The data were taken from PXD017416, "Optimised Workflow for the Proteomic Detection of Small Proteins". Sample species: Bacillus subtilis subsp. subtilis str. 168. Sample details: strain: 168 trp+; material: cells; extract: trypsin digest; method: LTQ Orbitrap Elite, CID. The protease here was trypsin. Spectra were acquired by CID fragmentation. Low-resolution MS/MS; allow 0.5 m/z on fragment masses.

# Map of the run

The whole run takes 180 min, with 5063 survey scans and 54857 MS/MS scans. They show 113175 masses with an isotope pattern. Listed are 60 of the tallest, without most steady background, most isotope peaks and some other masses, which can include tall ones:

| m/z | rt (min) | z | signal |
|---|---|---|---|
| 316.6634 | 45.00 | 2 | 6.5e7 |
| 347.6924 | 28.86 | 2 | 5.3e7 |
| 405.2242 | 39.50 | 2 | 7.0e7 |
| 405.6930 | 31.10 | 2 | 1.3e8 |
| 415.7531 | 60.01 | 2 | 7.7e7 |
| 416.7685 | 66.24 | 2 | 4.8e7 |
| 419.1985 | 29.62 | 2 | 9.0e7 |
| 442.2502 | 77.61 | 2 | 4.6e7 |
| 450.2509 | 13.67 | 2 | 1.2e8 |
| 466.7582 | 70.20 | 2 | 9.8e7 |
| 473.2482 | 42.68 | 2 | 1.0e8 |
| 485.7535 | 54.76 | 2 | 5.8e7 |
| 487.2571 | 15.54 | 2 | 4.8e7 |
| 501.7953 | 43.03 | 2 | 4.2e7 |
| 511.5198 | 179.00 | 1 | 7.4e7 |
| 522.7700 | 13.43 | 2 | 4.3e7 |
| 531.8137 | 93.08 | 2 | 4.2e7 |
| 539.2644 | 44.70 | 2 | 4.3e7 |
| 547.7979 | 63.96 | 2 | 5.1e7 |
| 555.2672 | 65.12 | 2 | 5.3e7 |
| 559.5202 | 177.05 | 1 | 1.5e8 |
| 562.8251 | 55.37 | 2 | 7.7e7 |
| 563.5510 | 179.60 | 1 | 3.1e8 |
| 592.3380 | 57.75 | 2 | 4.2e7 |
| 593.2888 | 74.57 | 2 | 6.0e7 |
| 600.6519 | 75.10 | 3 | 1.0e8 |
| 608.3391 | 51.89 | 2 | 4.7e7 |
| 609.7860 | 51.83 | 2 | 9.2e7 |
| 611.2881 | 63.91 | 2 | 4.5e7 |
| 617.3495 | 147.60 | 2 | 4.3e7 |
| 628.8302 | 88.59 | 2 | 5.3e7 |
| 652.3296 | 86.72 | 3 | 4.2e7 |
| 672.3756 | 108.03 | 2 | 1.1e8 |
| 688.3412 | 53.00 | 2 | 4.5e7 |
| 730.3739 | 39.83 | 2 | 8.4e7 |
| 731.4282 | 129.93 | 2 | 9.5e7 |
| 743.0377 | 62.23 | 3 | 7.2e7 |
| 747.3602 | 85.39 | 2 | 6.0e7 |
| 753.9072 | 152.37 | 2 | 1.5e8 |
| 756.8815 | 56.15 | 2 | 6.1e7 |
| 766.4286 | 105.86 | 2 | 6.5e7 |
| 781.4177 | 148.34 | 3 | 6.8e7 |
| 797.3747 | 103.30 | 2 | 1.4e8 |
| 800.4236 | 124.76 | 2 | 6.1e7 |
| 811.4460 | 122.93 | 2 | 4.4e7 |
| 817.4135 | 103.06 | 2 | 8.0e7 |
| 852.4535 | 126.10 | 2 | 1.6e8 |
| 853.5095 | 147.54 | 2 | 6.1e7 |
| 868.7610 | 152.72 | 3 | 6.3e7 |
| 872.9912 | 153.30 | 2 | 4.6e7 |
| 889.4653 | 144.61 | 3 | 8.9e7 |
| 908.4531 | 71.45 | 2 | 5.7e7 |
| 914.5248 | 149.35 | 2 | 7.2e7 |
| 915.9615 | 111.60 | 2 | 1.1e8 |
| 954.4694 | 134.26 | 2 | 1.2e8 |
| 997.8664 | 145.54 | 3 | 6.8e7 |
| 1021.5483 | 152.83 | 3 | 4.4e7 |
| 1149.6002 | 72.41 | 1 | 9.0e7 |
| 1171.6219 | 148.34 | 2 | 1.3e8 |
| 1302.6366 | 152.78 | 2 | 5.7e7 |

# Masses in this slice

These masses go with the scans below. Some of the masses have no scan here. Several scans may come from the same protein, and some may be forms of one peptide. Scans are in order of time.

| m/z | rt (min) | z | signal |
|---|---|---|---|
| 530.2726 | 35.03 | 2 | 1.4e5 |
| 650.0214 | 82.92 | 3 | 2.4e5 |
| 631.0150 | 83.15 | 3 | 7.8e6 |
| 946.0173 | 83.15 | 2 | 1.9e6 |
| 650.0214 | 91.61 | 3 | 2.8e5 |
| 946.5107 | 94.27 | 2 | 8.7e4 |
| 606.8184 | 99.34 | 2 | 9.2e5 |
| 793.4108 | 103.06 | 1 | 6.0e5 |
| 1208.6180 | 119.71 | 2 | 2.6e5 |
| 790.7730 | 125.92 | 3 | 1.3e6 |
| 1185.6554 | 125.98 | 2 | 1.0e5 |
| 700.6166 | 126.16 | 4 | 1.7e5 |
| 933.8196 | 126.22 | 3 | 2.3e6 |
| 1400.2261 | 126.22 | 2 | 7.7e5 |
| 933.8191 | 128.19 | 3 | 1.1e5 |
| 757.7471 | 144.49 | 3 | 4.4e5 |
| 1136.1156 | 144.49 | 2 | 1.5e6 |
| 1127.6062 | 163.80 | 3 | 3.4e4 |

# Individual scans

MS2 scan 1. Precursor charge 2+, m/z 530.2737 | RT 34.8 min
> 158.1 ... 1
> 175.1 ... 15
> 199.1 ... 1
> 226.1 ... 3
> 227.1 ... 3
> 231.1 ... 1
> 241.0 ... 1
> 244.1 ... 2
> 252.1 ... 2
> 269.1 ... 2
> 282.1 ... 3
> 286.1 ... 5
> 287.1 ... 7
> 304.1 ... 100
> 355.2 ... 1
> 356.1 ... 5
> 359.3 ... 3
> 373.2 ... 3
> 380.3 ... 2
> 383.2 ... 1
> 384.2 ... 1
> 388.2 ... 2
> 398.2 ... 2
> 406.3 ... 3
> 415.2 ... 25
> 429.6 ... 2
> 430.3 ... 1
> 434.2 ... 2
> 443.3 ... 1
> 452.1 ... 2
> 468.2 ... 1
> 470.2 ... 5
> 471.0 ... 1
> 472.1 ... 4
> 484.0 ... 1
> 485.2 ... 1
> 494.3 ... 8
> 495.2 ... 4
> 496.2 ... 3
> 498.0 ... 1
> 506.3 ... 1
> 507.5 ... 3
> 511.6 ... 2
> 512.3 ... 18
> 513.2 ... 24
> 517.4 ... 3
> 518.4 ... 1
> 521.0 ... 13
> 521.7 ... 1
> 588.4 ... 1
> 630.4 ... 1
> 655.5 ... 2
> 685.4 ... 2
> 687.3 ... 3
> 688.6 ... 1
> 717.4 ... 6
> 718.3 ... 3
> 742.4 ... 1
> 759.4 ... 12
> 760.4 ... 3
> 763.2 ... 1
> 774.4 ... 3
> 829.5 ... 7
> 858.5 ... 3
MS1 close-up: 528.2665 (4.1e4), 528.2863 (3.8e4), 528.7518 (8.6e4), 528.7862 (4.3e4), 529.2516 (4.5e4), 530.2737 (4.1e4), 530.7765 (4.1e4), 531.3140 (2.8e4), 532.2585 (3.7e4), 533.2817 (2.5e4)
Possible sequences:
#1 VGESGLEVNR 0.90
From: NADH dehydrogenase-like protein YjlD (yjlD, P80861)
Assignments:
> 158.1 ... 1 (?)
> 175.1 ... 15 (y1+)
> 199.1 ... 1 (?)
> 226.1 ... 3 (?)
> 227.1 ... 3 (?)
> 231.1 ... 1 (?)
> 241.0 ... 1 (?)
> 244.1 ... 2 (?)
> 252.1 ... 2 (?)
> 269.1 ... 2 (?)
> 282.1 ... 3 (?)
> 286.1 ... 5 (b3+)
> 287.1 ... 7 (?)
> 304.1 ... 100 (?)
> 355.2 ... 1 (?)
> 356.1 ... 5 (?)
> 359.3 ... 3 (?)
> 373.2 ... 3 (b4+)
> 380.3 ... 2 (?)
> 383.2 ... 1 (?)
> 384.2 ... 1 (?)
> 388.2 ... 2 (?)
> 398.2 ... 2 (?)
> 406.3 ... 3 (?)
> 415.2 ... 25 (?)
> 429.6 ... 2 (?)
> 430.3 ... 1 (?)
> 434.2 ... 2 (?)
> 443.3 ... 1 (?)
> 452.1 ... 2 (?)
> 468.2 ... 1 (?)
> 470.2 ... 5 (?)
> 471.0 ... 1 (?)
> 472.1 ... 4 (?)
> 484.0 ... 1 (?)
> 485.2 ... 1 (?)
> 494.3 ... 8 (?)
> 495.2 ... 4 (?)
> 496.2 ... 3 (?)
> 498.0 ... 1 (?)
> 506.3 ... 1 (?)
> 507.5 ... 3 (?)
> 511.6 ... 2 (?)
> 512.3 ... 18 (?)
> 513.2 ... 24 (?)
> 517.4 ... 3 (y4+)
> 518.4 ... 1 (y4+ M+1)
> 521.0 ... 13 (parent-H2O++)
> 521.7 ... 1 (?)
> 588.4 ... 1 (?)
> 630.4 ... 1 (?)
> 655.5 ... 2 (?)
> 685.4 ... 2 (?)
> 687.3 ... 3 (y6+)
> 688.6 ... 1 (?)
> 717.4 ... 6 (?)
> 718.3 ... 3 (?)
> 742.4 ... 1 (?)
> 759.4 ... 12 (?)
> 760.4 ... 3 (?)
> 763.2 ... 1 (?)
> 774.4 ... 3 (y7+)
> 829.5 ... 7 (?)
> 858.5 ... 3 (?)

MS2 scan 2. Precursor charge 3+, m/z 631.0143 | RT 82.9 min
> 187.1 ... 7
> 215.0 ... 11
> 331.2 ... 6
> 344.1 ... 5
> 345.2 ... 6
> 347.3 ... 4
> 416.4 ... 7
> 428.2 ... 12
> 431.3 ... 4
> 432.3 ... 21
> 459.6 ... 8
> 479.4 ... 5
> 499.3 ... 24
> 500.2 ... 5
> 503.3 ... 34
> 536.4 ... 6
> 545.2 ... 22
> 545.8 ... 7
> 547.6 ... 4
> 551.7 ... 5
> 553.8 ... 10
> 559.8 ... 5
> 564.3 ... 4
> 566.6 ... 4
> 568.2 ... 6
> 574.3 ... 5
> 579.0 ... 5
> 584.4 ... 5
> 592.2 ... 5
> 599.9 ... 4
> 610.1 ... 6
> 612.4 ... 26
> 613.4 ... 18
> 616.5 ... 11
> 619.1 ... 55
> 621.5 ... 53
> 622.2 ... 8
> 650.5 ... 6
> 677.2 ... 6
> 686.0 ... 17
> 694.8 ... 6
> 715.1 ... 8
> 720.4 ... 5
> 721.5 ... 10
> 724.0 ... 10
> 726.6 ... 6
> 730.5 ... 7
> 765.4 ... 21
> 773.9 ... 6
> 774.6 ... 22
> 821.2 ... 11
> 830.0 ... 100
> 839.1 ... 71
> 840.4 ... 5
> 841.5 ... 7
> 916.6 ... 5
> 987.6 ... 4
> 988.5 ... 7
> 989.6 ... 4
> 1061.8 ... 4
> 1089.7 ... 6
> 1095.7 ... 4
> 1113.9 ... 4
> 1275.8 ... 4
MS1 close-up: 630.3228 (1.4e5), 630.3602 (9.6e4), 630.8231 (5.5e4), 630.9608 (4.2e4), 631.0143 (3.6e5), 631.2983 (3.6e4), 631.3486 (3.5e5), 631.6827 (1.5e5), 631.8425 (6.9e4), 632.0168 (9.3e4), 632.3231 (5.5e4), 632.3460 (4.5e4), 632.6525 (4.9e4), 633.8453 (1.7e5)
Possible sequences:
#1 TLETFKPVNSGTLASLGR 0.99
From: NADH dehydrogenase-like protein YjlD (yjlD, P80861)
Assignments:
> 187.1 ... 7 (?)
> 215.0 ... 11 (?)
> 331.2 ... 6 (?)
> 344.1 ... 5 (b3+)
> 345.2 ... 6 (y3+)
> 347.3 ... 4 (?)
> 416.4 ... 7 (?)
> 428.2 ... 12 (b4-NH3+ or y13-H2O+++)
> 431.3 ... 4 (y9++)
> 432.3 ... 21 (y4+)
> 459.6 ... 8 (?)
> 479.4 ... 5 (?)
> 499.3 ... 24 (?)
> 500.2 ... 5 (?)
> 503.3 ... 34 (y5+)
> 536.4 ... 6 (?)
> 545.2 ... 22 (?)
> 545.8 ... 7 (?)
> 547.6 ... 4 (?)
> 551.7 ... 5 (?)
> 553.8 ... 10 (?)
> 559.8 ... 5 (?)
> 564.3 ... 4 (a5+)
> 566.6 ... 4 (?)
> 568.2 ... 6 (?)
> 574.3 ... 5 (b5-H2O+)
> 579.0 ... 5 (?)
> 584.4 ... 5 (?)
> 592.2 ... 5 (?)
> 599.9 ... 4 (?)
> 610.1 ... 6 (?)
> 612.4 ... 26 (?)
> 613.4 ... 18 (?)
> 616.5 ... 11 (y6+)
> 619.1 ... 55 (?)
> 621.5 ... 53 (?)
> 622.2 ... 8 (?)
> 650.5 ... 6 (y13++)
> 677.2 ... 6 (?)
> 686.0 ... 17 (b13-H2O++)
> 694.8 ... 6 (?)
> 715.1 ... 8 (y14-H2O++)
> 720.4 ... 5 (b6+)
> 721.5 ... 10 (b14-H2O++)
> 724.0 ... 10 (y14++)
> 726.6 ... 6 (?)
> 730.5 ... 7 (b14++)
> 765.4 ... 21 (?)
> 773.9 ... 6 (?)
> 774.6 ... 22 (y8+ or y15++)
> 821.2 ... 11 (?)
> 830.0 ... 100 (y16-H2O++ or b16++)
> 839.1 ... 71 (y16++)
> 840.4 ... 5 (?)
> 841.5 ... 7 (?)
> 916.6 ... 5 (b8+)
> 987.6 ... 4 (?)
> 988.5 ... 7 (?)
> 989.6 ... 4 (?)
> 1061.8 ... 4 (?)
> 1089.7 ... 6 (?)
> 1095.7 ... 4 (?)
> 1113.9 ... 4 (?)
> 1275.8 ... 4 (b12+)

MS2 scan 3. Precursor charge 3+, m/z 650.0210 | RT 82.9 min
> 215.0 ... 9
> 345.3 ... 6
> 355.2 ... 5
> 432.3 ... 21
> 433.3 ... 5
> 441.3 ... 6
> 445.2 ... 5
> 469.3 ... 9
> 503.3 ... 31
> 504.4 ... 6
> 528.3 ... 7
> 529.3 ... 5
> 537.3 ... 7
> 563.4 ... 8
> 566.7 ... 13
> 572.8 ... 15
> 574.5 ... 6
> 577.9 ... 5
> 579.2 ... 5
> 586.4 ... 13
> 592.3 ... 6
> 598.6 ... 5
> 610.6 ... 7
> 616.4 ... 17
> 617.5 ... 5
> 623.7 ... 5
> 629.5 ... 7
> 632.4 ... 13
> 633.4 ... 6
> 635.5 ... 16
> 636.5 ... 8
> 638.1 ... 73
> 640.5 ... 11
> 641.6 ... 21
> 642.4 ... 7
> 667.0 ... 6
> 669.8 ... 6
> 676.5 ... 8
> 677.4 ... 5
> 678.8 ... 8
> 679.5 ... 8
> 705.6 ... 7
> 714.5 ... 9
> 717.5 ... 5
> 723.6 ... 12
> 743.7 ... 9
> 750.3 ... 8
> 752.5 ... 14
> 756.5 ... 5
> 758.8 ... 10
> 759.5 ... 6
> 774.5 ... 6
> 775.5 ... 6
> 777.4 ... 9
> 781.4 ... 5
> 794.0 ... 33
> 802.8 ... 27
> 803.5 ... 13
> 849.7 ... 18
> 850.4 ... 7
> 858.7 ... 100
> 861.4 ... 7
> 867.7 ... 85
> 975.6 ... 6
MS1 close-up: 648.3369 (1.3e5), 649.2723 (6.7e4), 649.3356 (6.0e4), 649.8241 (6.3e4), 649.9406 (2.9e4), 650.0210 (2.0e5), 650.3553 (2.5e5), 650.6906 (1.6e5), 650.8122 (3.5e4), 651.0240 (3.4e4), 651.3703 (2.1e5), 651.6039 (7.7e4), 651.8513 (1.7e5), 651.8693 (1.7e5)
Compared with scan 2, this peptide measures about 57.02 Da heavier. Recurring here: scan 2's y3+, y4+ and y5+. Shifted by that mass, divided by the ion's charge: that scan's b6+ to 777.4, b14++ to 758.8, y13++ to 678.8, y14++ to 752.5, y16++ to 867.7.
Possible sequences:
#1 TLETFK[+57.0215]PVNSGTLASLGR 0.90
From: NADH dehydrogenase-like protein YjlD (yjlD, P80861)
Assignments:
> 215.0 ... 9 (b2+)
> 345.3 ... 6 (y3+)
> 355.2 ... 5 (?)
> 432.3 ... 21 (y4+)
> 433.3 ... 5 (y4+ M+1)
> 441.3 ... 6 (?)
> 445.2 ... 5 (b4+)
> 469.3 ... 9 (?)
> 503.3 ... 31 (y5+)
> 504.4 ... 6 (y5+ M+1)
> 528.3 ... 7 (?)
> 529.3 ... 5 (?)
> 537.3 ... 7 (?)
> 563.4 ... 8 (?)
> 566.7 ... 13 (?)
> 572.8 ... 15 (?)
> 574.5 ... 6 (?)
> 577.9 ... 5 (?)
> 579.2 ... 5 (?)
> 586.4 ... 13 (y12++)
> 592.3 ... 6 (b5+)
> 598.6 ... 5 (?)
> 610.6 ... 7 (?)
> 616.4 ... 17 (y6+ or b11++)
> 617.5 ... 5 (?)
> 623.7 ... 5 (?)
> 629.5 ... 7 (?)
> 632.4 ... 13 (?)
> 633.4 ... 6 (?)
> 635.5 ... 16 (?)
> 636.5 ... 8 (?)
> 638.1 ... 73 (?)
> 640.5 ... 11 (?)
> 641.6 ... 21 (?)
> 642.4 ... 7 (?)
> 667.0 ... 6 (b12++)
> 669.8 ... 6 (?)
> 676.5 ... 8 (?)
> 677.4 ... 5 (?)
> 678.8 ... 8 (y13++)
> 679.5 ... 8 (?)
> 705.6 ... 7 (?)
> 714.5 ... 9 (b13-H2O++)
> 717.5 ... 5 (y7+)
> 723.6 ... 12 (b13++)
> 743.7 ... 9 (?)
> 750.3 ... 8 (?)
> 752.5 ... 14 (y14++)
> 756.5 ... 5 (y8-H2O+)
> 758.8 ... 10 (b14++)
> 759.5 ... 6 (?)
> 774.5 ... 6 (y8+)
> 775.5 ... 6 (?)
> 777.4 ... 9 (b6+)
> 781.4 ... 5 (?)
> 794.0 ... 33 (?)
> 802.8 ... 27 (y15++ or b15++)
> 803.5 ... 13 (?)
> 849.7 ... 18 (?)
> 850.4 ... 7 (?)
> 858.7 ... 100 (b16++ or y16-H2O++)
> 861.4 ... 7 (y9+)
> 867.7 ... 85 (y16++)
> 975.6 ... 6 (y10+)

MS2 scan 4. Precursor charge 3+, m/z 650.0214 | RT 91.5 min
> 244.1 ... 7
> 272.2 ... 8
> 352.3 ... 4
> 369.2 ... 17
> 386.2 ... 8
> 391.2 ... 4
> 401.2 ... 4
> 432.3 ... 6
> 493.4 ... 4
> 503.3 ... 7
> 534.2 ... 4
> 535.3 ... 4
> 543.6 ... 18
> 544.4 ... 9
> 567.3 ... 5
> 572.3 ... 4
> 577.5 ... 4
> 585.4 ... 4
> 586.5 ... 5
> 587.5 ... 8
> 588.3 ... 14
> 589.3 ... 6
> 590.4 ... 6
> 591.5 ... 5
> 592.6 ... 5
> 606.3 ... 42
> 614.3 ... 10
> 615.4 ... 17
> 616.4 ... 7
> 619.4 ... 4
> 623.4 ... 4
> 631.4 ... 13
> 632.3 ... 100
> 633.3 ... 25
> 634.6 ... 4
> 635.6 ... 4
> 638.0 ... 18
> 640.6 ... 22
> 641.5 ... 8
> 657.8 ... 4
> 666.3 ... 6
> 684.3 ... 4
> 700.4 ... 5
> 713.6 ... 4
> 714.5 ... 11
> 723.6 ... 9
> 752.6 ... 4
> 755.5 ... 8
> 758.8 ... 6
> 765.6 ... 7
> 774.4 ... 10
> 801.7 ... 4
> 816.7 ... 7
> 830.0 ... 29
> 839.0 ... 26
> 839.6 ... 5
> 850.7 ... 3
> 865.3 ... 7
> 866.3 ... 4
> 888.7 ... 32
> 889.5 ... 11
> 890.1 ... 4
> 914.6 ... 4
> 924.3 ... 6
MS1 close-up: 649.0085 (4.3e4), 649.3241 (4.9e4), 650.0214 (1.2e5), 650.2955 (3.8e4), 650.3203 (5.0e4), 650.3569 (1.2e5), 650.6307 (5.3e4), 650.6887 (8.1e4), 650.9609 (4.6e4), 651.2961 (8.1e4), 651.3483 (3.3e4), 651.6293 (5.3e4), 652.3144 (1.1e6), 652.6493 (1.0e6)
Possible sequences:
#1 [+57.0215]-TLETFKPVNSGTLASLGR 0.35
From: NADH dehydrogenase-like protein YjlD (yjlD, P80861), if the peptide is right
Assignments:
> 244.1 ... 7 (?)
> 272.2 ... 8 (b2+)
> 352.3 ... 4 (?)
> 369.2 ... 17 (?)
> 386.2 ... 8 (?)
> 391.2 ... 4 (?)
> 401.2 ... 4 (b3+)
> 432.3 ... 6 (y4+)
> 493.4 ... 4 (?)
> 503.3 ... 7 (y5+)
> 534.2 ... 4 (?)
> 535.3 ... 4 (?)
> 543.6 ... 18 (?)
> 544.4 ... 9 (?)
> 567.3 ... 5 (?)
> 572.3 ... 4 (?)
> 577.5 ... 4 (?)
> 585.4 ... 4 (?)
> 586.5 ... 5 (y12++)
> 587.5 ... 8 (?)
> 588.3 ... 14 (b10++)
> 589.3 ... 6 (?)
> 590.4 ... 6 (?)
> 591.5 ... 5 (?)
> 592.6 ... 5 (?)
> 606.3 ... 42 (?)
> 614.3 ... 10 (?)
> 615.4 ... 17 (?)
> 616.4 ... 7 (?)
> 619.4 ... 4 (?)
> 623.4 ... 4 (?)
> 631.4 ... 13 (b5-H2O+)
> 632.3 ... 100 (?)
> 633.3 ... 25 (?)
> 634.6 ... 4 (?)
> 635.6 ... 4 (?)
> 638.0 ... 18 (?)
> 640.6 ... 22 (?)
> 641.5 ... 8 (?)
> 657.8 ... 4 (?)
> 666.3 ... 6 (?)
> 684.3 ... 4 (?)
> 700.4 ... 5 (?)
> 713.6 ... 4 (?)
> 714.5 ... 11 (b13-H2O++)
> 723.6 ... 9 (b13++)
> 752.6 ... 4 (?)
> 755.5 ... 8 (?)
> 758.8 ... 6 (?)
> 765.6 ... 7 (?)
> 774.4 ... 10 (y8+ or y15++)
> 801.7 ... 4 (?)
> 816.7 ... 7 (?)
> 830.0 ... 29 (y16-H2O++)
> 839.0 ... 26 (y16++)
> 839.6 ... 5 (?)
> 850.7 ... 3 (?)
> 865.3 ... 7 (?)
> 866.3 ... 4 (?)
> 888.7 ... 32 (?)
> 889.5 ... 11 (?)
> 890.1 ... 4 (?)
> 914.6 ... 4 (?)
> 924.3 ... 6 (?)

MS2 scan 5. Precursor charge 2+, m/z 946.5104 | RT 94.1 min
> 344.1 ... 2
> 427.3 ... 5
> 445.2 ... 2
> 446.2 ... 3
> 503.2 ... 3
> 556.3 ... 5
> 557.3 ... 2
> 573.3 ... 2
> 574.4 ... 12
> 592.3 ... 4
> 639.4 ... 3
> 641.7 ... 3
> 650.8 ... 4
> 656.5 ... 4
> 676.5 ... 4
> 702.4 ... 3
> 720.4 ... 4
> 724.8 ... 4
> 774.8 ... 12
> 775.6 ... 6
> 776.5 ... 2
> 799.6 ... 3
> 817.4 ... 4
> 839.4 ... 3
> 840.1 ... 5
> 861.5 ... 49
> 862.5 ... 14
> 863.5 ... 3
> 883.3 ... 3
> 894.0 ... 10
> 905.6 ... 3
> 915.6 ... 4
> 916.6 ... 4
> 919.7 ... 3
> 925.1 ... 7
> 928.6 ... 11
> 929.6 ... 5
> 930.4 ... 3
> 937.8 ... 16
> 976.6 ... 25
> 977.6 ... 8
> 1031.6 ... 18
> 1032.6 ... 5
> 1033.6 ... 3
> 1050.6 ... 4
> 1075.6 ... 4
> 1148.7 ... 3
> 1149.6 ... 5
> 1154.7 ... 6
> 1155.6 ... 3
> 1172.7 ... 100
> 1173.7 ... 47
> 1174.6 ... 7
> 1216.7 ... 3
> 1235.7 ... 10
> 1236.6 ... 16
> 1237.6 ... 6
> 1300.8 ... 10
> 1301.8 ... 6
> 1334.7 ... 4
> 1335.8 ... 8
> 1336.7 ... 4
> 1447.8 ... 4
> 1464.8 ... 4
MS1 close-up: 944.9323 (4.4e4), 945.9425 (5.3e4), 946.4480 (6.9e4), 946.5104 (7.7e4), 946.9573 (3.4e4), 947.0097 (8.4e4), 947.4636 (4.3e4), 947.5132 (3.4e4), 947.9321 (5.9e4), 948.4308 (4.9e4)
Compared with scan 2, the neutral mass is about 0.99 Da heavier. Shared peaks include scan 2's b6+, b8+ and y5+.
Possible sequences:
#1 TLETFKPVN[+0.9840]SGTLASLGR 0.75
From: NADH dehydrogenase-like protein YjlD (yjlD, P80861), if the peptide is right
Assignments:
> 344.1 ... 2 (?)
> 427.3 ... 5 (b4-H2O+)
> 445.2 ... 2 (b4+)
> 446.2 ... 3 (?)
> 503.2 ... 3 (y5+)
> 556.3 ... 5 (?)
> 557.3 ... 2 (?)
> 573.3 ... 2 (?)
> 574.4 ... 12 (b5-H2O+)
> 592.3 ... 4 (b5+)
> 639.4 ... 3 (?)
> 641.7 ... 3 (?)
> 650.8 ... 4 (?)
> 656.5 ... 4 (?)
> 676.5 ... 4 (?)
> 702.4 ... 3 (b6-H2O+)
> 720.4 ... 4 (b6+)
> 724.8 ... 4 (?)
> 774.8 ... 12 (y15++ or b15++)
> 775.6 ... 6 (?)
> 776.5 ... 2 (?)
> 799.6 ... 3 (b7-H2O+)
> 817.4 ... 4 (b7+)
> 839.4 ... 3 (?)
> 840.1 ... 5 (?)
> 861.5 ... 49 (y9+)
> 862.5 ... 14 (y9+ M+1)
> 863.5 ... 3 (?)
> 883.3 ... 3 (?)
> 894.0 ... 10 (?)
> 905.6 ... 3 (?)
> 915.6 ... 4 (?)
> 916.6 ... 4 (b8+)
> 919.7 ... 3 (?)
> 925.1 ... 7 (?)
> 928.6 ... 11 (?)
> 929.6 ... 5 (?)
> 930.4 ... 3 (?)
> 937.8 ... 16 (parent-H2O++)
> 976.6 ... 25 (y10+)
> 977.6 ... 8 (y10+ M+1)
> 1031.6 ... 18 (b9+)
> 1032.6 ... 5 (b9+ M+1)
> 1033.6 ... 3 (?)
> 1050.6 ... 4 (?)
> 1075.6 ... 4 (y11+)
> 1148.7 ... 3 (?)
> 1149.6 ... 5 (?)
> 1154.7 ... 6 (y12-H2O+)
> 1155.6 ... 3 (?)
> 1172.7 ... 100 (y12+)
> 1173.7 ... 47 (y12+ M+1)
> 1174.6 ... 7 (?)
> 1216.7 ... 3 (?)
> 1235.7 ... 10 (?)
> 1236.6 ... 16 (?)
> 1237.6 ... 6 (?)
> 1300.8 ... 10 (y13+)
> 1301.8 ... 6 (y13+ M+1)
> 1334.7 ... 4 (?)
> 1335.8 ... 8 (?)
> 1336.7 ... 4 (?)
> 1447.8 ... 4 (y14+)
> 1464.8 ... 4 (?)

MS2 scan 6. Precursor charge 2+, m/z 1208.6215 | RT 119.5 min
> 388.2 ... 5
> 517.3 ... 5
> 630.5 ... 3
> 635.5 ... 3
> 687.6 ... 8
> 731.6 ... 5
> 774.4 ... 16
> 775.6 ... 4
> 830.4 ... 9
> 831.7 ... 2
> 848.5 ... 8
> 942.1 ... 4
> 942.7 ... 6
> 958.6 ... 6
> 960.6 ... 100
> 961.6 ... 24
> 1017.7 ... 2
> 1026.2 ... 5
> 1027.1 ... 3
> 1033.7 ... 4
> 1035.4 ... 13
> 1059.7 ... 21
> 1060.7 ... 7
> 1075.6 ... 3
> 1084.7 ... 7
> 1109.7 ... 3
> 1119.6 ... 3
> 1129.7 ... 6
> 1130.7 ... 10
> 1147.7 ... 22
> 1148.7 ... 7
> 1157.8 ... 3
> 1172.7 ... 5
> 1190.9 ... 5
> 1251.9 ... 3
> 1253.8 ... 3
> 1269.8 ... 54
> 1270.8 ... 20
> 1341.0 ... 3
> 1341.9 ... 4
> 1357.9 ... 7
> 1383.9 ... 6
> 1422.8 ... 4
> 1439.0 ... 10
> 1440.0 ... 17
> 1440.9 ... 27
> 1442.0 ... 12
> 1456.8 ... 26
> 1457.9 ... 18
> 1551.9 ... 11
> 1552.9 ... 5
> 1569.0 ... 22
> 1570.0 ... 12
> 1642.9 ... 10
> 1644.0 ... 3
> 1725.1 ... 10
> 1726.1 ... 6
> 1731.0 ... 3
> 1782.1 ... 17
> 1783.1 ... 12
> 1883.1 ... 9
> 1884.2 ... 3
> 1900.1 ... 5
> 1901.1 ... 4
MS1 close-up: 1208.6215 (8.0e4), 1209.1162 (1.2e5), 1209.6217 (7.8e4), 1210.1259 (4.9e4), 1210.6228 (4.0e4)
Relative to scan 1, the neutral mass is about 1356.70 Da heavier. The peaks in common include that scan's y4+, y6+ and y7+. Shifted by that mass: scan 1's b3+ to 1642.9 (b16+ here).
Possible sequences:
#1 TFVWTGGVQGNPLVGESGLEVNR 0.99
From: NADH dehydrogenase-like protein YjlD (yjlD, P80861)
Assignments:
> 388.2 ... 5 (y3+)
> 517.3 ... 5 (y4+)
> 630.5 ... 3 (y5+)
> 635.5 ... 3 (b5+)
> 687.6 ... 8 (y6+)
> 731.6 ... 5 (b7-H2O+)
> 774.4 ... 16 (y7+)
> 775.6 ... 4 (y7+ M+1)
> 830.4 ... 9 (b8-H2O+)
> 831.7 ... 2 (?)
> 848.5 ... 8 (b8+)
> 942.1 ... 4 (y19++)
> 942.7 ... 6 (?)
> 958.6 ... 6 (b9-H2O+)
> 960.6 ... 100 (y9+)
> 961.6 ... 24 (y9+ M+1)
> 1017.7 ... 2 (?)
> 1026.2 ... 5 (?)
> 1027.1 ... 3 (?)
> 1033.7 ... 4 (b10+)
> 1035.4 ... 13 (y20++)
> 1059.7 ... 21 (y10+)
> 1060.7 ... 7 (y10+ M+1)
> 1075.6 ... 3 (?)
> 1084.7 ... 7 (y21++)
> 1109.7 ... 3 (?)
> 1119.6 ... 3 (a11+)
> 1129.7 ... 6 (b11-H2O+)
> 1130.7 ... 10 (b11-NH3+)
> 1147.7 ... 22 (b11+)
> 1148.7 ... 7 (b11+ M+1)
> 1157.8 ... 3 (?)
> 1172.7 ... 5 (y11+)
> 1190.9 ... 5 (?)
> 1251.9 ... 3 (y12-H2O+)
> 1253.8 ... 3 (?)
> 1269.8 ... 54 (y12+)
> 1270.8 ... 20 (y12+ M+1)
> 1341.0 ... 3 (?)
> 1341.9 ... 4 (?)
> 1357.9 ... 7 (b13+)
> 1383.9 ... 6 (y13+)
> 1422.8 ... 4 (y14-H2O+)
> 1439.0 ... 10 (b14-H2O+)
> 1440.0 ... 17 (b14-NH3+)
> 1440.9 ... 27 (y14+)
> 1442.0 ... 12 (y14+ M+1)
> 1456.8 ... 26 (b14+)
> 1457.9 ... 18 (b14+ M+1)
> 1551.9 ... 11 (y15-NH3+)
> 1552.9 ... 5 (y15-NH3+ M+1)
> 1569.0 ... 22 (y15+)
> 1570.0 ... 12 (y15+ M+1)
> 1642.9 ... 10 (b16+)
> 1644.0 ... 3 (b16+ M+1)
> 1725.1 ... 10 (y17+)
> 1726.1 ... 6 (y17+ M+1)
> 1731.0 ... 3 (?)
> 1782.1 ... 17 (y18+)
> 1783.1 ... 12 (y18+ M+1)
> 1883.1 ... 9 (y19+)
> 1884.2 ... 3 (y19+ M+1)
> 1900.1 ... 5 (b19+)
> 1901.1 ... 4 (b19+ M+1)

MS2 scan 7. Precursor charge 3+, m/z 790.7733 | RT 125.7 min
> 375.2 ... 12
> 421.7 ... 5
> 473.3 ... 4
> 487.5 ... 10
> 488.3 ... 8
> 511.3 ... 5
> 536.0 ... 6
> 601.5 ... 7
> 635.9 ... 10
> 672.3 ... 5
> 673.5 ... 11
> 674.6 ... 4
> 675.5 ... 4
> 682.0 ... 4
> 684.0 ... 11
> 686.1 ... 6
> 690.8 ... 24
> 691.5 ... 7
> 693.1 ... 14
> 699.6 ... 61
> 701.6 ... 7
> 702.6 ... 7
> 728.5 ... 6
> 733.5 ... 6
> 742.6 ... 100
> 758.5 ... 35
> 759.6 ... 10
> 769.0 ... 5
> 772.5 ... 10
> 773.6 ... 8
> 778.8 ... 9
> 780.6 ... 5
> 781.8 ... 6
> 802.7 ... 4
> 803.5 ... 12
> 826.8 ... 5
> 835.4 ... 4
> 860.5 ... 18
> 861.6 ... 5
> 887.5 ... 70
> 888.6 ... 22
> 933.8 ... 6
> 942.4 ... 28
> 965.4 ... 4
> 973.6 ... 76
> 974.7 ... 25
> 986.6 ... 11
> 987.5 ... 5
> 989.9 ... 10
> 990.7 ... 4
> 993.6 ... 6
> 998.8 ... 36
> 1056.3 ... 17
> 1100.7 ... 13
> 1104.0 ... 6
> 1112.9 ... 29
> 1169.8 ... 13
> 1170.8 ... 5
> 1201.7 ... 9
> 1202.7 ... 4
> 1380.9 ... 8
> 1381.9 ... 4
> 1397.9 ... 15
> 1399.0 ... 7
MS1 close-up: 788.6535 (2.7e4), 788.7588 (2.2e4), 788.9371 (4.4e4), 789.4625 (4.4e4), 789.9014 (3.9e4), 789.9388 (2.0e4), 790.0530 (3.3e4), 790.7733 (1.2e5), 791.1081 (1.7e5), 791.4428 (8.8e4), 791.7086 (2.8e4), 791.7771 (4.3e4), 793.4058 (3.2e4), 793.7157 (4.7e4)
Possible sequences:
#1 RGVEFLTGLPVTNVEGNVIDLK 0.99
From: NADH dehydrogenase-like protein YjlD (yjlD, P80861)
Assignments:
> 375.2 ... 12 (y3+)
> 421.7 ... 5 (?)
> 473.3 ... 4 (?)
> 487.5 ... 10 (b9++)
> 488.3 ... 8 (?)
> 511.3 ... 5 (?)
> 536.0 ... 6 (b10++)
> 601.5 ... 7 (y11++)
> 635.9 ... 10 (b12++)
> 672.3 ... 5 (?)
> 673.5 ... 11 (?)
> 674.6 ... 4 (?)
> 675.5 ... 4 (?)
> 682.0 ... 4 (?)
> 684.0 ... 11 (b13-H2O++)
> 686.1 ... 6 (?)
> 690.8 ... 24 (?)
> 691.5 ... 7 (?)
> 693.1 ... 14 (b13++)
> 699.6 ... 61 (y13++)
> 701.6 ... 7 (y6+)
> 702.6 ... 7 (?)
> 728.5 ... 6 (?)
> 733.5 ... 6 (b14-H2O++)
> 742.6 ... 100 (b14++)
> 758.5 ... 35 (y7+)
> 759.6 ... 10 (y7+ M+1)
> 769.0 ... 5 (?)
> 772.5 ... 10 (?)
> 773.6 ... 8 (?)
> 778.8 ... 9 (?)
> 780.6 ... 5 (?)
> 781.8 ... 6 (?)
> 802.7 ... 4 (?)
> 803.5 ... 12 (b7+)
> 826.8 ... 5 (?)
> 835.4 ... 4 (?)
> 860.5 ... 18 (b8+)
> 861.6 ... 5 (b8+ M+1)
> 887.5 ... 70 (y8+)
> 888.6 ... 22 (y8+ M+1)
> 933.8 ... 6 (?)
> 942.4 ... 28 (b18++)
> 965.4 ... 4 (?)
> 973.6 ... 76 (b9+)
> 974.7 ... 25 (b9+ M+1)
> 986.6 ... 11 (y9+)
> 987.5 ... 5 (y9+ M+1)
> 989.9 ... 10 (?)
> 990.7 ... 4 (?)
> 993.6 ... 6 (?)
> 998.8 ... 36 (b19++)
> 1056.3 ... 17 (b20++)
> 1100.7 ... 13 (y10+)
> 1104.0 ... 6 (?)
> 1112.9 ... 29 (b21++)
> 1169.8 ... 13 (b11+)
> 1170.8 ... 5 (b11+ M+1)
> 1201.7 ... 9 (y11+)
> 1202.7 ... 4 (y11+ M+1)
> 1380.9 ... 8 (?)
> 1381.9 ... 4 (?)
> 1397.9 ... 15 (y13+)
> 1399.0 ... 7 (y13+ M+1)

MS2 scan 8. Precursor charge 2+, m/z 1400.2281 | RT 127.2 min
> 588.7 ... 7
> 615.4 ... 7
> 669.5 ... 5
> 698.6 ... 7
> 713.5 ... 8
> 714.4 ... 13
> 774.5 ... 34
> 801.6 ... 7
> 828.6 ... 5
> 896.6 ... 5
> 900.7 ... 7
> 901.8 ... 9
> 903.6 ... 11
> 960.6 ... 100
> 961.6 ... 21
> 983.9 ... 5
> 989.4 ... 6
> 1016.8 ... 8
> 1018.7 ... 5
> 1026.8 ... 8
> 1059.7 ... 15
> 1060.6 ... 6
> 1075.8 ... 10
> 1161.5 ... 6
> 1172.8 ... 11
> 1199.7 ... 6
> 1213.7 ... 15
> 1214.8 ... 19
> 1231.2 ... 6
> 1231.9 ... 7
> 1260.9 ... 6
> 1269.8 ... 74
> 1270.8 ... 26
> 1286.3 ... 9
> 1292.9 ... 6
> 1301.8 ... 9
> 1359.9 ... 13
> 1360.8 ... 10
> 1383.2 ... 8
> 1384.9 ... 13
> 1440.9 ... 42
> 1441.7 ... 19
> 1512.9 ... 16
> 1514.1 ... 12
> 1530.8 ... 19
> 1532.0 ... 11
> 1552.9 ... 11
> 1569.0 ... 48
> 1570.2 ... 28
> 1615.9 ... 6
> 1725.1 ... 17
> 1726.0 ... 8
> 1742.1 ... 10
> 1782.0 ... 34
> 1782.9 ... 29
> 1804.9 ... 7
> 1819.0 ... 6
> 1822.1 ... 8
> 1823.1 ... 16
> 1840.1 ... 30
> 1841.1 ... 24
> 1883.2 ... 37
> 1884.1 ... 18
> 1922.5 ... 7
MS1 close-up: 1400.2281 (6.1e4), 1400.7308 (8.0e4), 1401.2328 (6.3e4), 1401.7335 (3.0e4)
Compared with scan 6, the neutral mass is about 383.21 Da heavier. The peaks in common include scan 6's y10+, y11+, y12+, y14+, y15+, y17+, y18+ and y19+. Moved by the same mass: that scan's b5+ to 1018.7 (b9+ here), b8+ to 1231.9 (b12+ here), b11+ to 1530.8 (b15+ here), b14+ to 1840.1 (b18+ here).
Possible sequences:
#1 VVANTFVWTGGVQGNPLVGESGLEVNR 0.90
From: NADH dehydrogenase-like protein YjlD (yjlD, P80861)
Assignments:
> 588.7 ... 7 (?)
> 615.4 ... 7 (b6-NH3+)
> 669.5 ... 5 (y6-H2O+)
> 698.6 ... 7 (?)
> 713.5 ... 8 (b7-H2O+)
> 714.4 ... 13 (b7-NH3+)
> 774.5 ... 34 (y7+)
> 801.6 ... 7 (?)
> 828.6 ... 5 (?)
> 896.6 ... 5 (?)
> 900.7 ... 7 (b8-NH3+)
> 901.8 ... 9 (?)
> 903.6 ... 11 (y8+)
> 960.6 ... 100 (y9+)
> 961.6 ... 21 (y9+ M+1)
> 983.9 ... 5 (?)
> 989.4 ... 6 (?)
> 1016.8 ... 8 (?)
> 1018.7 ... 5 (b9+)
> 1026.8 ... 8 (?)
> 1059.7 ... 15 (y10+)
> 1060.6 ... 6 (y10+ M+1)
> 1075.8 ... 10 (b10+ or y21-H2O++)
> 1161.5 ... 6 (?)
> 1172.8 ... 11 (y11+)
> 1199.7 ... 6 (?)
> 1213.7 ... 15 (b12-H2O+)
> 1214.8 ... 19 (b12-NH3+)
> 1231.2 ... 6 (?)
> 1231.9 ... 7 (b12+)
> 1260.9 ... 6 (?)
> 1269.8 ... 74 (y12+)
> 1270.8 ... 26 (y12+ M+1)
> 1286.3 ... 9 (?)
> 1292.9 ... 6 (?)
> 1301.8 ... 9 (?)
> 1359.9 ... 13 (b13+)
> 1360.8 ... 10 (b13+ M+1)
> 1383.2 ... 8 (?)
> 1384.9 ... 13 (?)
> 1440.9 ... 42 (y14+)
> 1441.7 ... 19 (?)
> 1512.9 ... 16 (b15-H2O+)
> 1514.1 ... 12 (?)
> 1530.8 ... 19 (b15+)
> 1532.0 ... 11 (b15+ M+1)
> 1552.9 ... 11 (?)
> 1569.0 ... 48 (y15+)
> 1570.2 ... 28 (y15+ M+1)
> 1615.9 ... 6 (?)
> 1725.1 ... 17 (y17+)
> 1726.0 ... 8 (y17+ M+1)
> 1742.1 ... 10 (?)
> 1782.0 ... 34 (y18+)
> 1782.9 ... 29 (y18+ M+1)
> 1804.9 ... 7 (?)
> 1819.0 ... 6 (?)
> 1822.1 ... 8 (b18-H2O+)
> 1823.1 ... 16 (b18-NH3+)
> 1840.1 ... 30 (b18+)
> 1841.1 ... 24 (b18+ M+1)
> 1883.2 ... 37 (y19+)
> 1884.1 ... 18 (y19+ M+1)
> 1922.5 ... 7 (?)

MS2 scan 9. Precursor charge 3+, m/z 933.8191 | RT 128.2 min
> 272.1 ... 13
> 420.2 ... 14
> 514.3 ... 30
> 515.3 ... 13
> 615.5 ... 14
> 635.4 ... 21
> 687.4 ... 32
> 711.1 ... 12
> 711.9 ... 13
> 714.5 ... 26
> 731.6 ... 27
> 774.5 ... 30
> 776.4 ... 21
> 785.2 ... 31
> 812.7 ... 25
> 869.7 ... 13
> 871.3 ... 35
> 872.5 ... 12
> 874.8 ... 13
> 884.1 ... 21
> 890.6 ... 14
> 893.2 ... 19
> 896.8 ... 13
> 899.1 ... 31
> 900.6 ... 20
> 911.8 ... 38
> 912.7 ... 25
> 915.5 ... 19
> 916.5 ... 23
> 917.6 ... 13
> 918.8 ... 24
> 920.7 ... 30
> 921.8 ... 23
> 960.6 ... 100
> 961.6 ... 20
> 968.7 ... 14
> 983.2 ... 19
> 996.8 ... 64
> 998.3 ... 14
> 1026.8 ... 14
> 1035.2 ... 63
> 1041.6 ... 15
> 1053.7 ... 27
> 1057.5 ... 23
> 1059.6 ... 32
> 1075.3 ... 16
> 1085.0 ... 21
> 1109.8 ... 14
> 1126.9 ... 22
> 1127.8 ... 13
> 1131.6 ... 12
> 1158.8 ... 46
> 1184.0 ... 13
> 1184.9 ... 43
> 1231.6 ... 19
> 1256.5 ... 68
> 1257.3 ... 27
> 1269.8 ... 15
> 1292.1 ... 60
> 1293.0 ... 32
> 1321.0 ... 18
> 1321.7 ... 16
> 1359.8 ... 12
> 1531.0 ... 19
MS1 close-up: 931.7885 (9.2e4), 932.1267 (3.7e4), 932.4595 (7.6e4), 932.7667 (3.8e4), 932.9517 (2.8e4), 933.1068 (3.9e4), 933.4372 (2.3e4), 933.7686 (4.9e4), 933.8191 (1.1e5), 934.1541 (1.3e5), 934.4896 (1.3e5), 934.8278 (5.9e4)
The same neutral mass as scan 8, in a different charge state. Shared peaks include that scan's b12+, b13+, y7+, y9+, y10+ and y12+.
Possible sequences:
#1 VVANTFVWTGGVQGNPLVGESGLEVNR 0.90
From: NADH dehydrogenase-like protein YjlD (yjlD, P80861)
Assignments:
> 272.1 ... 13 (?)
> 420.2 ... 14 (?)
> 514.3 ... 30 (?)
> 515.3 ... 13 (?)
> 615.5 ... 14 (?)
> 635.4 ... 21 (y12++)
> 687.4 ... 32 (y6+)
> 711.1 ... 12 (?)
> 711.9 ... 13 (y14-H2O++)
> 714.5 ... 26 (b7-NH3+)
> 731.6 ... 27 (b7+)
> 774.5 ... 30 (y7+)
> 776.4 ... 21 (?)
> 785.2 ... 31 (y15++)
> 812.7 ... 25 (?)
> 869.7 ... 13 (?)
> 871.3 ... 35 (b17++)
> 872.5 ... 12 (?)
> 874.8 ... 13 (?)
> 884.1 ... 21 (?)
> 890.6 ... 14 (?)
> 893.2 ... 19 (?)
> 896.8 ... 13 (?)
> 899.1 ... 31 (?)
> 900.6 ... 20 (b8-NH3+)
> 911.8 ... 38 (b18-H2O++)
> 912.7 ... 25 (?)
> 915.5 ... 19 (?)
> 916.5 ... 23 (?)
> 917.6 ... 13 (?)
> 918.8 ... 24 (?)
> 920.7 ... 30 (b18++)
> 921.8 ... 23 (?)
> 960.6 ... 100 (y9+)
> 961.6 ... 20 (y9+ M+1)
> 968.7 ... 14 (?)
> 983.2 ... 19 (?)
> 996.8 ... 64 (?)
> 998.3 ... 14 (?)
> 1026.8 ... 14 (?)
> 1035.2 ... 63 (y20++)
> 1041.6 ... 15 (y10-H2O+)
> 1053.7 ... 27 (?)
> 1057.5 ... 23 (b10-H2O+ or b21++)
> 1059.6 ... 32 (y10+)
> 1075.3 ... 16 (?)
> 1085.0 ... 21 (?)
> 1109.8 ... 14 (?)
> 1126.9 ... 22 (?)
> 1127.8 ... 13 (?)
> 1131.6 ... 12 (?)
> 1158.8 ... 46 (?)
> 1184.0 ... 13 (?)
> 1184.9 ... 43 (?)
> 1231.6 ... 19 (b12+)
> 1256.5 ... 68 (b25++)
> 1257.3 ... 27 (?)
> 1269.8 ... 15 (y12+)
> 1292.1 ... 60 (?)
> 1293.0 ... 32 (?)
> 1321.0 ... 18 (?)
> 1321.7 ... 16 (?)
> 1359.8 ... 12 (b13+)
> 1531.0 ... 19 (?)

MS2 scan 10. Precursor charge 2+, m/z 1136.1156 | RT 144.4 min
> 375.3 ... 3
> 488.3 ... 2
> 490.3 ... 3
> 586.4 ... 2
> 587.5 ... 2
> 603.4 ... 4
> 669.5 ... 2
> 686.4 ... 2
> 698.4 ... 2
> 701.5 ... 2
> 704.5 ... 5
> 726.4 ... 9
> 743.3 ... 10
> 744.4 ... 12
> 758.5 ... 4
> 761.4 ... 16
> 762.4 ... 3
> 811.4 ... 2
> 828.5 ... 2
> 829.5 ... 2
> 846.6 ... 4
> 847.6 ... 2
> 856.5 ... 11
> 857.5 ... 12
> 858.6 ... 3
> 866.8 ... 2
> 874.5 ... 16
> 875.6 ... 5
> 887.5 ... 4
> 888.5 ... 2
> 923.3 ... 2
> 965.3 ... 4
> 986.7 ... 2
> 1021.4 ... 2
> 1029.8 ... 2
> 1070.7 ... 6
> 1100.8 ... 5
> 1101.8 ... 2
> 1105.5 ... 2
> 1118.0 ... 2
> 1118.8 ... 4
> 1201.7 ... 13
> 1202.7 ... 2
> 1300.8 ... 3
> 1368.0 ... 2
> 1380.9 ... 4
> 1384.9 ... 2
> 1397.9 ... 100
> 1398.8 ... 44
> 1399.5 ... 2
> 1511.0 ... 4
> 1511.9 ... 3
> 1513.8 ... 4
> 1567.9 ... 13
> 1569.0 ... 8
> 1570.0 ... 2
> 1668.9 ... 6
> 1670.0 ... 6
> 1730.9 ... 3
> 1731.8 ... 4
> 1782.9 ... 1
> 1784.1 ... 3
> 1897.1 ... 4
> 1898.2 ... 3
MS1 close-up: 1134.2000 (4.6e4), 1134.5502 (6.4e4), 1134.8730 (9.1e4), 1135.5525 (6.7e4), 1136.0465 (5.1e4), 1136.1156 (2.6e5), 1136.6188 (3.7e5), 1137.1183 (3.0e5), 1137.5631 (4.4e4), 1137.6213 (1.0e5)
Against scan 7, the neutral mass is about 99.08 Da lighter. The peaks in common include scan 7's y3+, y6+, y7+, y8+, y9+, y10+, y11+ and y13+. Moved by the same mass: that scan's b7+ to 704.5 (b6+ here), b8+ to 761.4 (b7+ here), b9+ to 874.5 (b8+ here), b11+ to 1070.7 (b10+ here).
Possible sequences:
#1 [+57.0215]-GVEFLTGLPVTNVEGNVIDLK 0.65
From: NADH dehydrogenase-like protein YjlD (yjlD, P80861), if the peptide is right
Assignments:
> 375.3 ... 3 (y3+)
> 488.3 ... 2 (y4+)
> 490.3 ... 3 (b4+)
> 586.4 ... 2 (?)
> 587.5 ... 2 (?)
> 603.4 ... 4 (b5+)
> 669.5 ... 2 (?)
> 686.4 ... 2 (b6-H2O+)
> 698.4 ... 2 (?)
> 701.5 ... 2 (y6+)
> 704.5 ... 5 (b6+)
> 726.4 ... 9 (?)
> 743.3 ... 10 (b7-H2O+)
> 744.4 ... 12 (b7-NH3+)
> 758.5 ... 4 (y7+)
> 761.4 ... 16 (b7+)
> 762.4 ... 3 (b7+ M+1)
> 811.4 ... 2 (?)
> 828.5 ... 2 (?)
> 829.5 ... 2 (?)
> 846.6 ... 4 (a8+)
> 847.6 ... 2 (?)
> 856.5 ... 11 (b8-H2O+)
> 857.5 ... 12 (b8-NH3+)
> 858.6 ... 3 (b8-NH3+ M+1)
> 866.8 ... 2 (?)
> 874.5 ... 16 (b8+)
> 875.6 ... 5 (b8+ M+1)
> 887.5 ... 4 (y8+)
> 888.5 ... 2 (y8+ M+1)
> 923.3 ... 2 (?)
> 965.3 ... 4 (y18++)
> 986.7 ... 2 (y9+)
> 1021.4 ... 2 (?)
> 1029.8 ... 2 (y19++)
> 1070.7 ... 6 (b10+)
> 1100.8 ... 5 (y10+)
> 1101.8 ... 2 (y10+ M+1)
> 1105.5 ... 2 (?)
> 1118.0 ... 2 (?)
> 1118.8 ... 4 (?)
> 1201.7 ... 13 (y11+)
> 1202.7 ... 2 (y11+ M+1)
> 1300.8 ... 3 (y12+)
> 1368.0 ... 2 (?)
> 1380.9 ... 4 (y13-NH3+)
> 1384.9 ... 2 (b13+)
> 1397.9 ... 100 (y13+)
> 1398.8 ... 44 (y13+ M+1)
> 1399.5 ... 2 (?)
> 1511.0 ... 4 (y14+)
> 1511.9 ... 3 (y14+ M+1)
> 1513.8 ... 4 (b14+)
> 1567.9 ... 13 (y15+)
> 1569.0 ... 8 (y15+ M+1)
> 1570.0 ... 2 (?)
> 1668.9 ... 6 (y16+)
> 1670.0 ... 6 (y16+ M+1)
> 1730.9 ... 3 (?)
> 1731.8 ... 4 (?)
> 1782.9 ... 1 (?)
> 1784.1 ... 3 (b17+)
> 1897.1 ... 4 (b18+)
> 1898.2 ... 3 (b18+ M+1)

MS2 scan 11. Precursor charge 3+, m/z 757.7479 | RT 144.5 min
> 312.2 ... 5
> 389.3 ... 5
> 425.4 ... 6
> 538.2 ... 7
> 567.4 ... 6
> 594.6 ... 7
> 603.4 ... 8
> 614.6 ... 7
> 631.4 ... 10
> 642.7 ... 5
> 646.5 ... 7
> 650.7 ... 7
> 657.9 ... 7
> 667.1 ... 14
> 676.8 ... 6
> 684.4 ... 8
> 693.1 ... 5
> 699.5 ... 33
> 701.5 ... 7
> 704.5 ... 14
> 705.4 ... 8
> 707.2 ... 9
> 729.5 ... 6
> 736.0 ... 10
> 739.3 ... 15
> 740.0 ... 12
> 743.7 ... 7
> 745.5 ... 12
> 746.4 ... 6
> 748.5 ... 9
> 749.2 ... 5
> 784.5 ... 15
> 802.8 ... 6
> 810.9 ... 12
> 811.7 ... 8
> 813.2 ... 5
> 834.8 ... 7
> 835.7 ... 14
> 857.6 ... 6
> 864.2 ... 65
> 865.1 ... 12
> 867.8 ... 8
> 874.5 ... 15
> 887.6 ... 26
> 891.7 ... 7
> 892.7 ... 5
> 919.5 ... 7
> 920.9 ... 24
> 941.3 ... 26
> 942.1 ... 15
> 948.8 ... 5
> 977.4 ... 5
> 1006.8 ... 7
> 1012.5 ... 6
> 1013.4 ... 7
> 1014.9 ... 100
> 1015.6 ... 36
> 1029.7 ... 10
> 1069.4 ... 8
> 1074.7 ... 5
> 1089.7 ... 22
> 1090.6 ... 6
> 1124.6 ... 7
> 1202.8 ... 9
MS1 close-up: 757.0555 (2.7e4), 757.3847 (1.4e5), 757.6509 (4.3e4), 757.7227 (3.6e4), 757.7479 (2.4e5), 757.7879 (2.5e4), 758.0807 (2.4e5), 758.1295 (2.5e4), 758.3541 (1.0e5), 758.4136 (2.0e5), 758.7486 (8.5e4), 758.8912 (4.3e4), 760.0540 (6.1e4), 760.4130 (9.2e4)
Possible sequences:
#1 [+57.0215]-GVEFLTGLPVTNVEGNVIDLK 0.35
From: NADH dehydrogenase-like protein YjlD (yjlD, P80861), if the peptide is right
Assignments:
> 312.2 ... 5 (?)
> 389.3 ... 5 (?)
> 425.4 ... 6 (?)
> 538.2 ... 7 (?)
> 567.4 ... 6 (?)
> 594.6 ... 7 (?)
> 603.4 ... 8 (b5+)
> 614.6 ... 7 (?)
> 631.4 ... 10 (?)
> 642.7 ... 5 (?)
> 646.5 ... 7 (?)
> 650.7 ... 7 (?)
> 657.9 ... 7 (?)
> 667.1 ... 14 (?)
> 676.8 ... 6 (?)
> 684.4 ... 8 (?)
> 693.1 ... 5 (b13++)
> 699.5 ... 33 (y13++)
> 701.5 ... 7 (y6+)
> 704.5 ... 14 (b6+)
> 705.4 ... 8 (b6+ M+1)
> 707.2 ... 9 (?)
> 729.5 ... 6 (?)
> 736.0 ... 10 (?)
> 739.3 ... 15 (?)
> 740.0 ... 12 (?)
> 743.7 ... 7 (?)
> 745.5 ... 12 (?)
> 746.4 ... 6 (?)
> 748.5 ... 9 (b14-H2O++)
> 749.2 ... 5 (?)
> 784.5 ... 15 (y15++)
> 802.8 ... 6 (?)
> 810.9 ... 12 (?)
> 811.7 ... 8 (?)
> 813.2 ... 5 (?)
> 834.8 ... 7 (?)
> 835.7 ... 14 (?)
> 857.6 ... 6 (?)
> 864.2 ... 65 (?)
> 865.1 ... 12 (?)
> 867.8 ... 8 (?)
> 874.5 ... 15 (b8+)
> 887.6 ... 26 (y8+)
> 891.7 ... 7 (y17++)
> 892.7 ... 5 (?)
> 919.5 ... 7 (?)
> 920.9 ... 24 (?)
> 941.3 ... 26 (?)
> 942.1 ... 15 (?)
> 948.8 ... 5 (?)
> 977.4 ... 5 (?)
> 1006.8 ... 7 (b19++)
> 1012.5 ... 6 (?)
> 1013.4 ... 7 (?)
> 1014.9 ... 100 (?)
> 1015.6 ... 36 (?)
> 1029.7 ... 10 (y19++)
> 1069.4 ... 8 (?)
> 1074.7 ... 5 (?)
> 1089.7 ... 22 (?)
> 1090.6 ... 6 (?)
> 1124.6 ... 7 (?)
> 1202.8 ... 9 (?)

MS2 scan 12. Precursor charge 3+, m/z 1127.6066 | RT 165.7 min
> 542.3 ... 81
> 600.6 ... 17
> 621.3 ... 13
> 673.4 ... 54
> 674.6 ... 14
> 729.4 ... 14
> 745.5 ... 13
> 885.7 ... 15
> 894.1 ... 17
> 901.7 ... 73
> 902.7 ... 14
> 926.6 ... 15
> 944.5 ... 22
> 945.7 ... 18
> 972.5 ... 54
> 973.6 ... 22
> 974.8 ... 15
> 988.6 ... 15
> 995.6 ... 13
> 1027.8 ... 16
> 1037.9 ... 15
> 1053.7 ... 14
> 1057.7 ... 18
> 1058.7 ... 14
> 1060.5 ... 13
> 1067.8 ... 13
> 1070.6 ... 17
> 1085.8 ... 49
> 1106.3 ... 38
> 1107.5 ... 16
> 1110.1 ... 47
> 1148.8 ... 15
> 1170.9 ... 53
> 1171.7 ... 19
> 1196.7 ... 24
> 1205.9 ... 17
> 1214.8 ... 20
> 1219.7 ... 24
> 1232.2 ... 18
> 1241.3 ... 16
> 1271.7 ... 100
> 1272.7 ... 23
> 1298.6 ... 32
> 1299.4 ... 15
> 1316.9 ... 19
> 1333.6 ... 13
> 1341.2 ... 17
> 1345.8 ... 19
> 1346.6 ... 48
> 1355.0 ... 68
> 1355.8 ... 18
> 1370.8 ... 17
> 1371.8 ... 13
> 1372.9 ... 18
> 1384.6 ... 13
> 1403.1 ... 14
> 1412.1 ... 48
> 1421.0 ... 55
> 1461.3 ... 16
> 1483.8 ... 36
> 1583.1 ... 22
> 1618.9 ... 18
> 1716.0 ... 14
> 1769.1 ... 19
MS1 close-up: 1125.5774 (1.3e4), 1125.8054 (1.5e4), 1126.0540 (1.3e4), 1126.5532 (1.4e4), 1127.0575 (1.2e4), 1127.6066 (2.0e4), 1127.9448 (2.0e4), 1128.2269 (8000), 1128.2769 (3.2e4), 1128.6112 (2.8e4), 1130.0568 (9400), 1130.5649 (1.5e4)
Possible sequences:
#1 TKNEADATILIGGGGLTGVELVGELADIMPNLAK 0.90
From: NADH dehydrogenase-like protein YjlD (yjlD, P80861)
Assignments:
> 542.3 ... 81 (y5+)
> 600.6 ... 17 (?)
> 621.3 ... 13 (?)
> 673.4 ... 54 (y6+)
> 674.6 ... 14 (y6+ M+1)
> 729.4 ... 14 (?)
> 745.5 ... 13 (?)
> 885.7 ... 15 (?)
> 894.1 ... 17 (?)
> 901.7 ... 73 (y8+)
> 902.7 ... 14 (y8+ M+1)
> 926.6 ... 15 (y18-H2O++ or b9-H2O+)
> 944.5 ... 22 (b9+)
> 945.7 ... 18 (?)
> 972.5 ... 54 (y9+)
> 973.6 ... 22 (y9+ M+1)
> 974.8 ... 15 (?)
> 988.6 ... 15 (?)
> 995.6 ... 13 (?)
> 1027.8 ... 16 (?)
> 1037.9 ... 15 (?)
> 1053.7 ... 14 (?)
> 1057.7 ... 18 (b10+)
> 1058.7 ... 14 (b10+ M+1)
> 1060.5 ... 13 (?)
> 1067.8 ... 13 (?)
> 1070.6 ... 17 (?)
> 1085.8 ... 49 (y10+)
> 1106.3 ... 38 (y23++)
> 1107.5 ... 16 (?)
> 1110.1 ... 47 (?)
> 1148.8 ... 15 (b24++)
> 1170.9 ... 53 (b11+)
> 1171.7 ... 19 (b11+ M+1)
> 1196.7 ... 24 (?)
> 1205.9 ... 17 (?)
> 1214.8 ... 20 (y11+)
> 1219.7 ... 24 (?)
> 1232.2 ... 18 (?)
> 1241.3 ... 16 (?)
> 1271.7 ... 100 (y12+)
> 1272.7 ... 23 (y12+ M+1)
> 1298.6 ... 32 (b27++)
> 1299.4 ... 15 (?)
> 1316.9 ... 19 (?)
> 1333.6 ... 13 (?)
> 1341.2 ... 17 (?)
> 1345.8 ... 19 (b28-H2O++)
> 1346.6 ... 48 (?)
> 1355.0 ... 68 (b28++)
> 1355.8 ... 18 (?)
> 1370.8 ... 17 (y13+)
> 1371.8 ... 13 (y13+ M+1)
> 1372.9 ... 18 (?)
> 1384.6 ... 13 (?)
> 1403.1 ... 14 (?)
> 1412.1 ... 48 (?)
> 1421.0 ... 55 (?)
> 1461.3 ... 16 (?)
> 1483.8 ... 36 (y14+)
> 1583.1 ... 22 (?)
> 1618.9 ... 18 (?)
> 1716.0 ... 14 (?)
> 1769.1 ... 19 (y17+ or b19+)

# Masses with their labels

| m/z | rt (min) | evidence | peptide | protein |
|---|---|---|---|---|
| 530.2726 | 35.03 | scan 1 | VGESGLEVNR | yjlD |
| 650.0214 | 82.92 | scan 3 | TLETFK[+57.0215]PVNSGTLASLGR | yjlD |
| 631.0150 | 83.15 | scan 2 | TLETFKPVNSGTLASLGR | yjlD |
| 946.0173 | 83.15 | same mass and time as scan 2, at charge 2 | TLETFKPVNSGTLASLGR | yjlD |
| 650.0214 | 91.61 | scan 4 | [+57.0215]-TLETFKPVNSGTLASLGR (only a guess) | yjlD, if the peptide is right |
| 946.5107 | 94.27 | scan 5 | TLETFKPVN[+0.9840]SGTLASLGR (uncertain) | yjlD, if the peptide is right |
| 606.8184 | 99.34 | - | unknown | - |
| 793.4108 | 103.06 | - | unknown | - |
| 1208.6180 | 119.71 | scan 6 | TFVWTGGVQGNPLVGESGLEVNR | yjlD |
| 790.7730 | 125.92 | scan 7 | RGVEFLTGLPVTNVEGNVIDLK | yjlD |
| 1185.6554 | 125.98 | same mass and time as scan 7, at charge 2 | RGVEFLTGLPVTNVEGNVIDLK | yjlD |
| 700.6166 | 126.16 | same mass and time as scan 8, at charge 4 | VVANTFVWTGGVQGNPLVGESGLEVNR | yjlD |
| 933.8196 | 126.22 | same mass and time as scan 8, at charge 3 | VVANTFVWTGGVQGNPLVGESGLEVNR | yjlD |
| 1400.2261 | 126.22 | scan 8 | VVANTFVWTGGVQGNPLVGESGLEVNR | yjlD |
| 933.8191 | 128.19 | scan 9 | VVANTFVWTGGVQGNPLVGESGLEVNR | yjlD |
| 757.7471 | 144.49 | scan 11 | [+57.0215]-GVEFLTGLPVTNVEGNVIDLK (only a guess) | yjlD, if the peptide is right |
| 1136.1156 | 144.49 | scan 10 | [+57.0215]-GVEFLTGLPVTNVEGNVIDLK (uncertain) | yjlD, if the peptide is right |
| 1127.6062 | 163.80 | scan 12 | TKNEADATILIGGGGLTGVELVGELADIMPNLAK | yjlD |

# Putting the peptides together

- Scans 1, 2, 3, 6, 7, 8, 9 and 12: 6 peptides of NADH dehydrogenase-like protein YjlD (yjlD, P80861). These scans cover residues 149-182, 221-242, 247-273 and 333-350 of its 392 residues. Scans 4, 5, 10 and 11 may belong here too.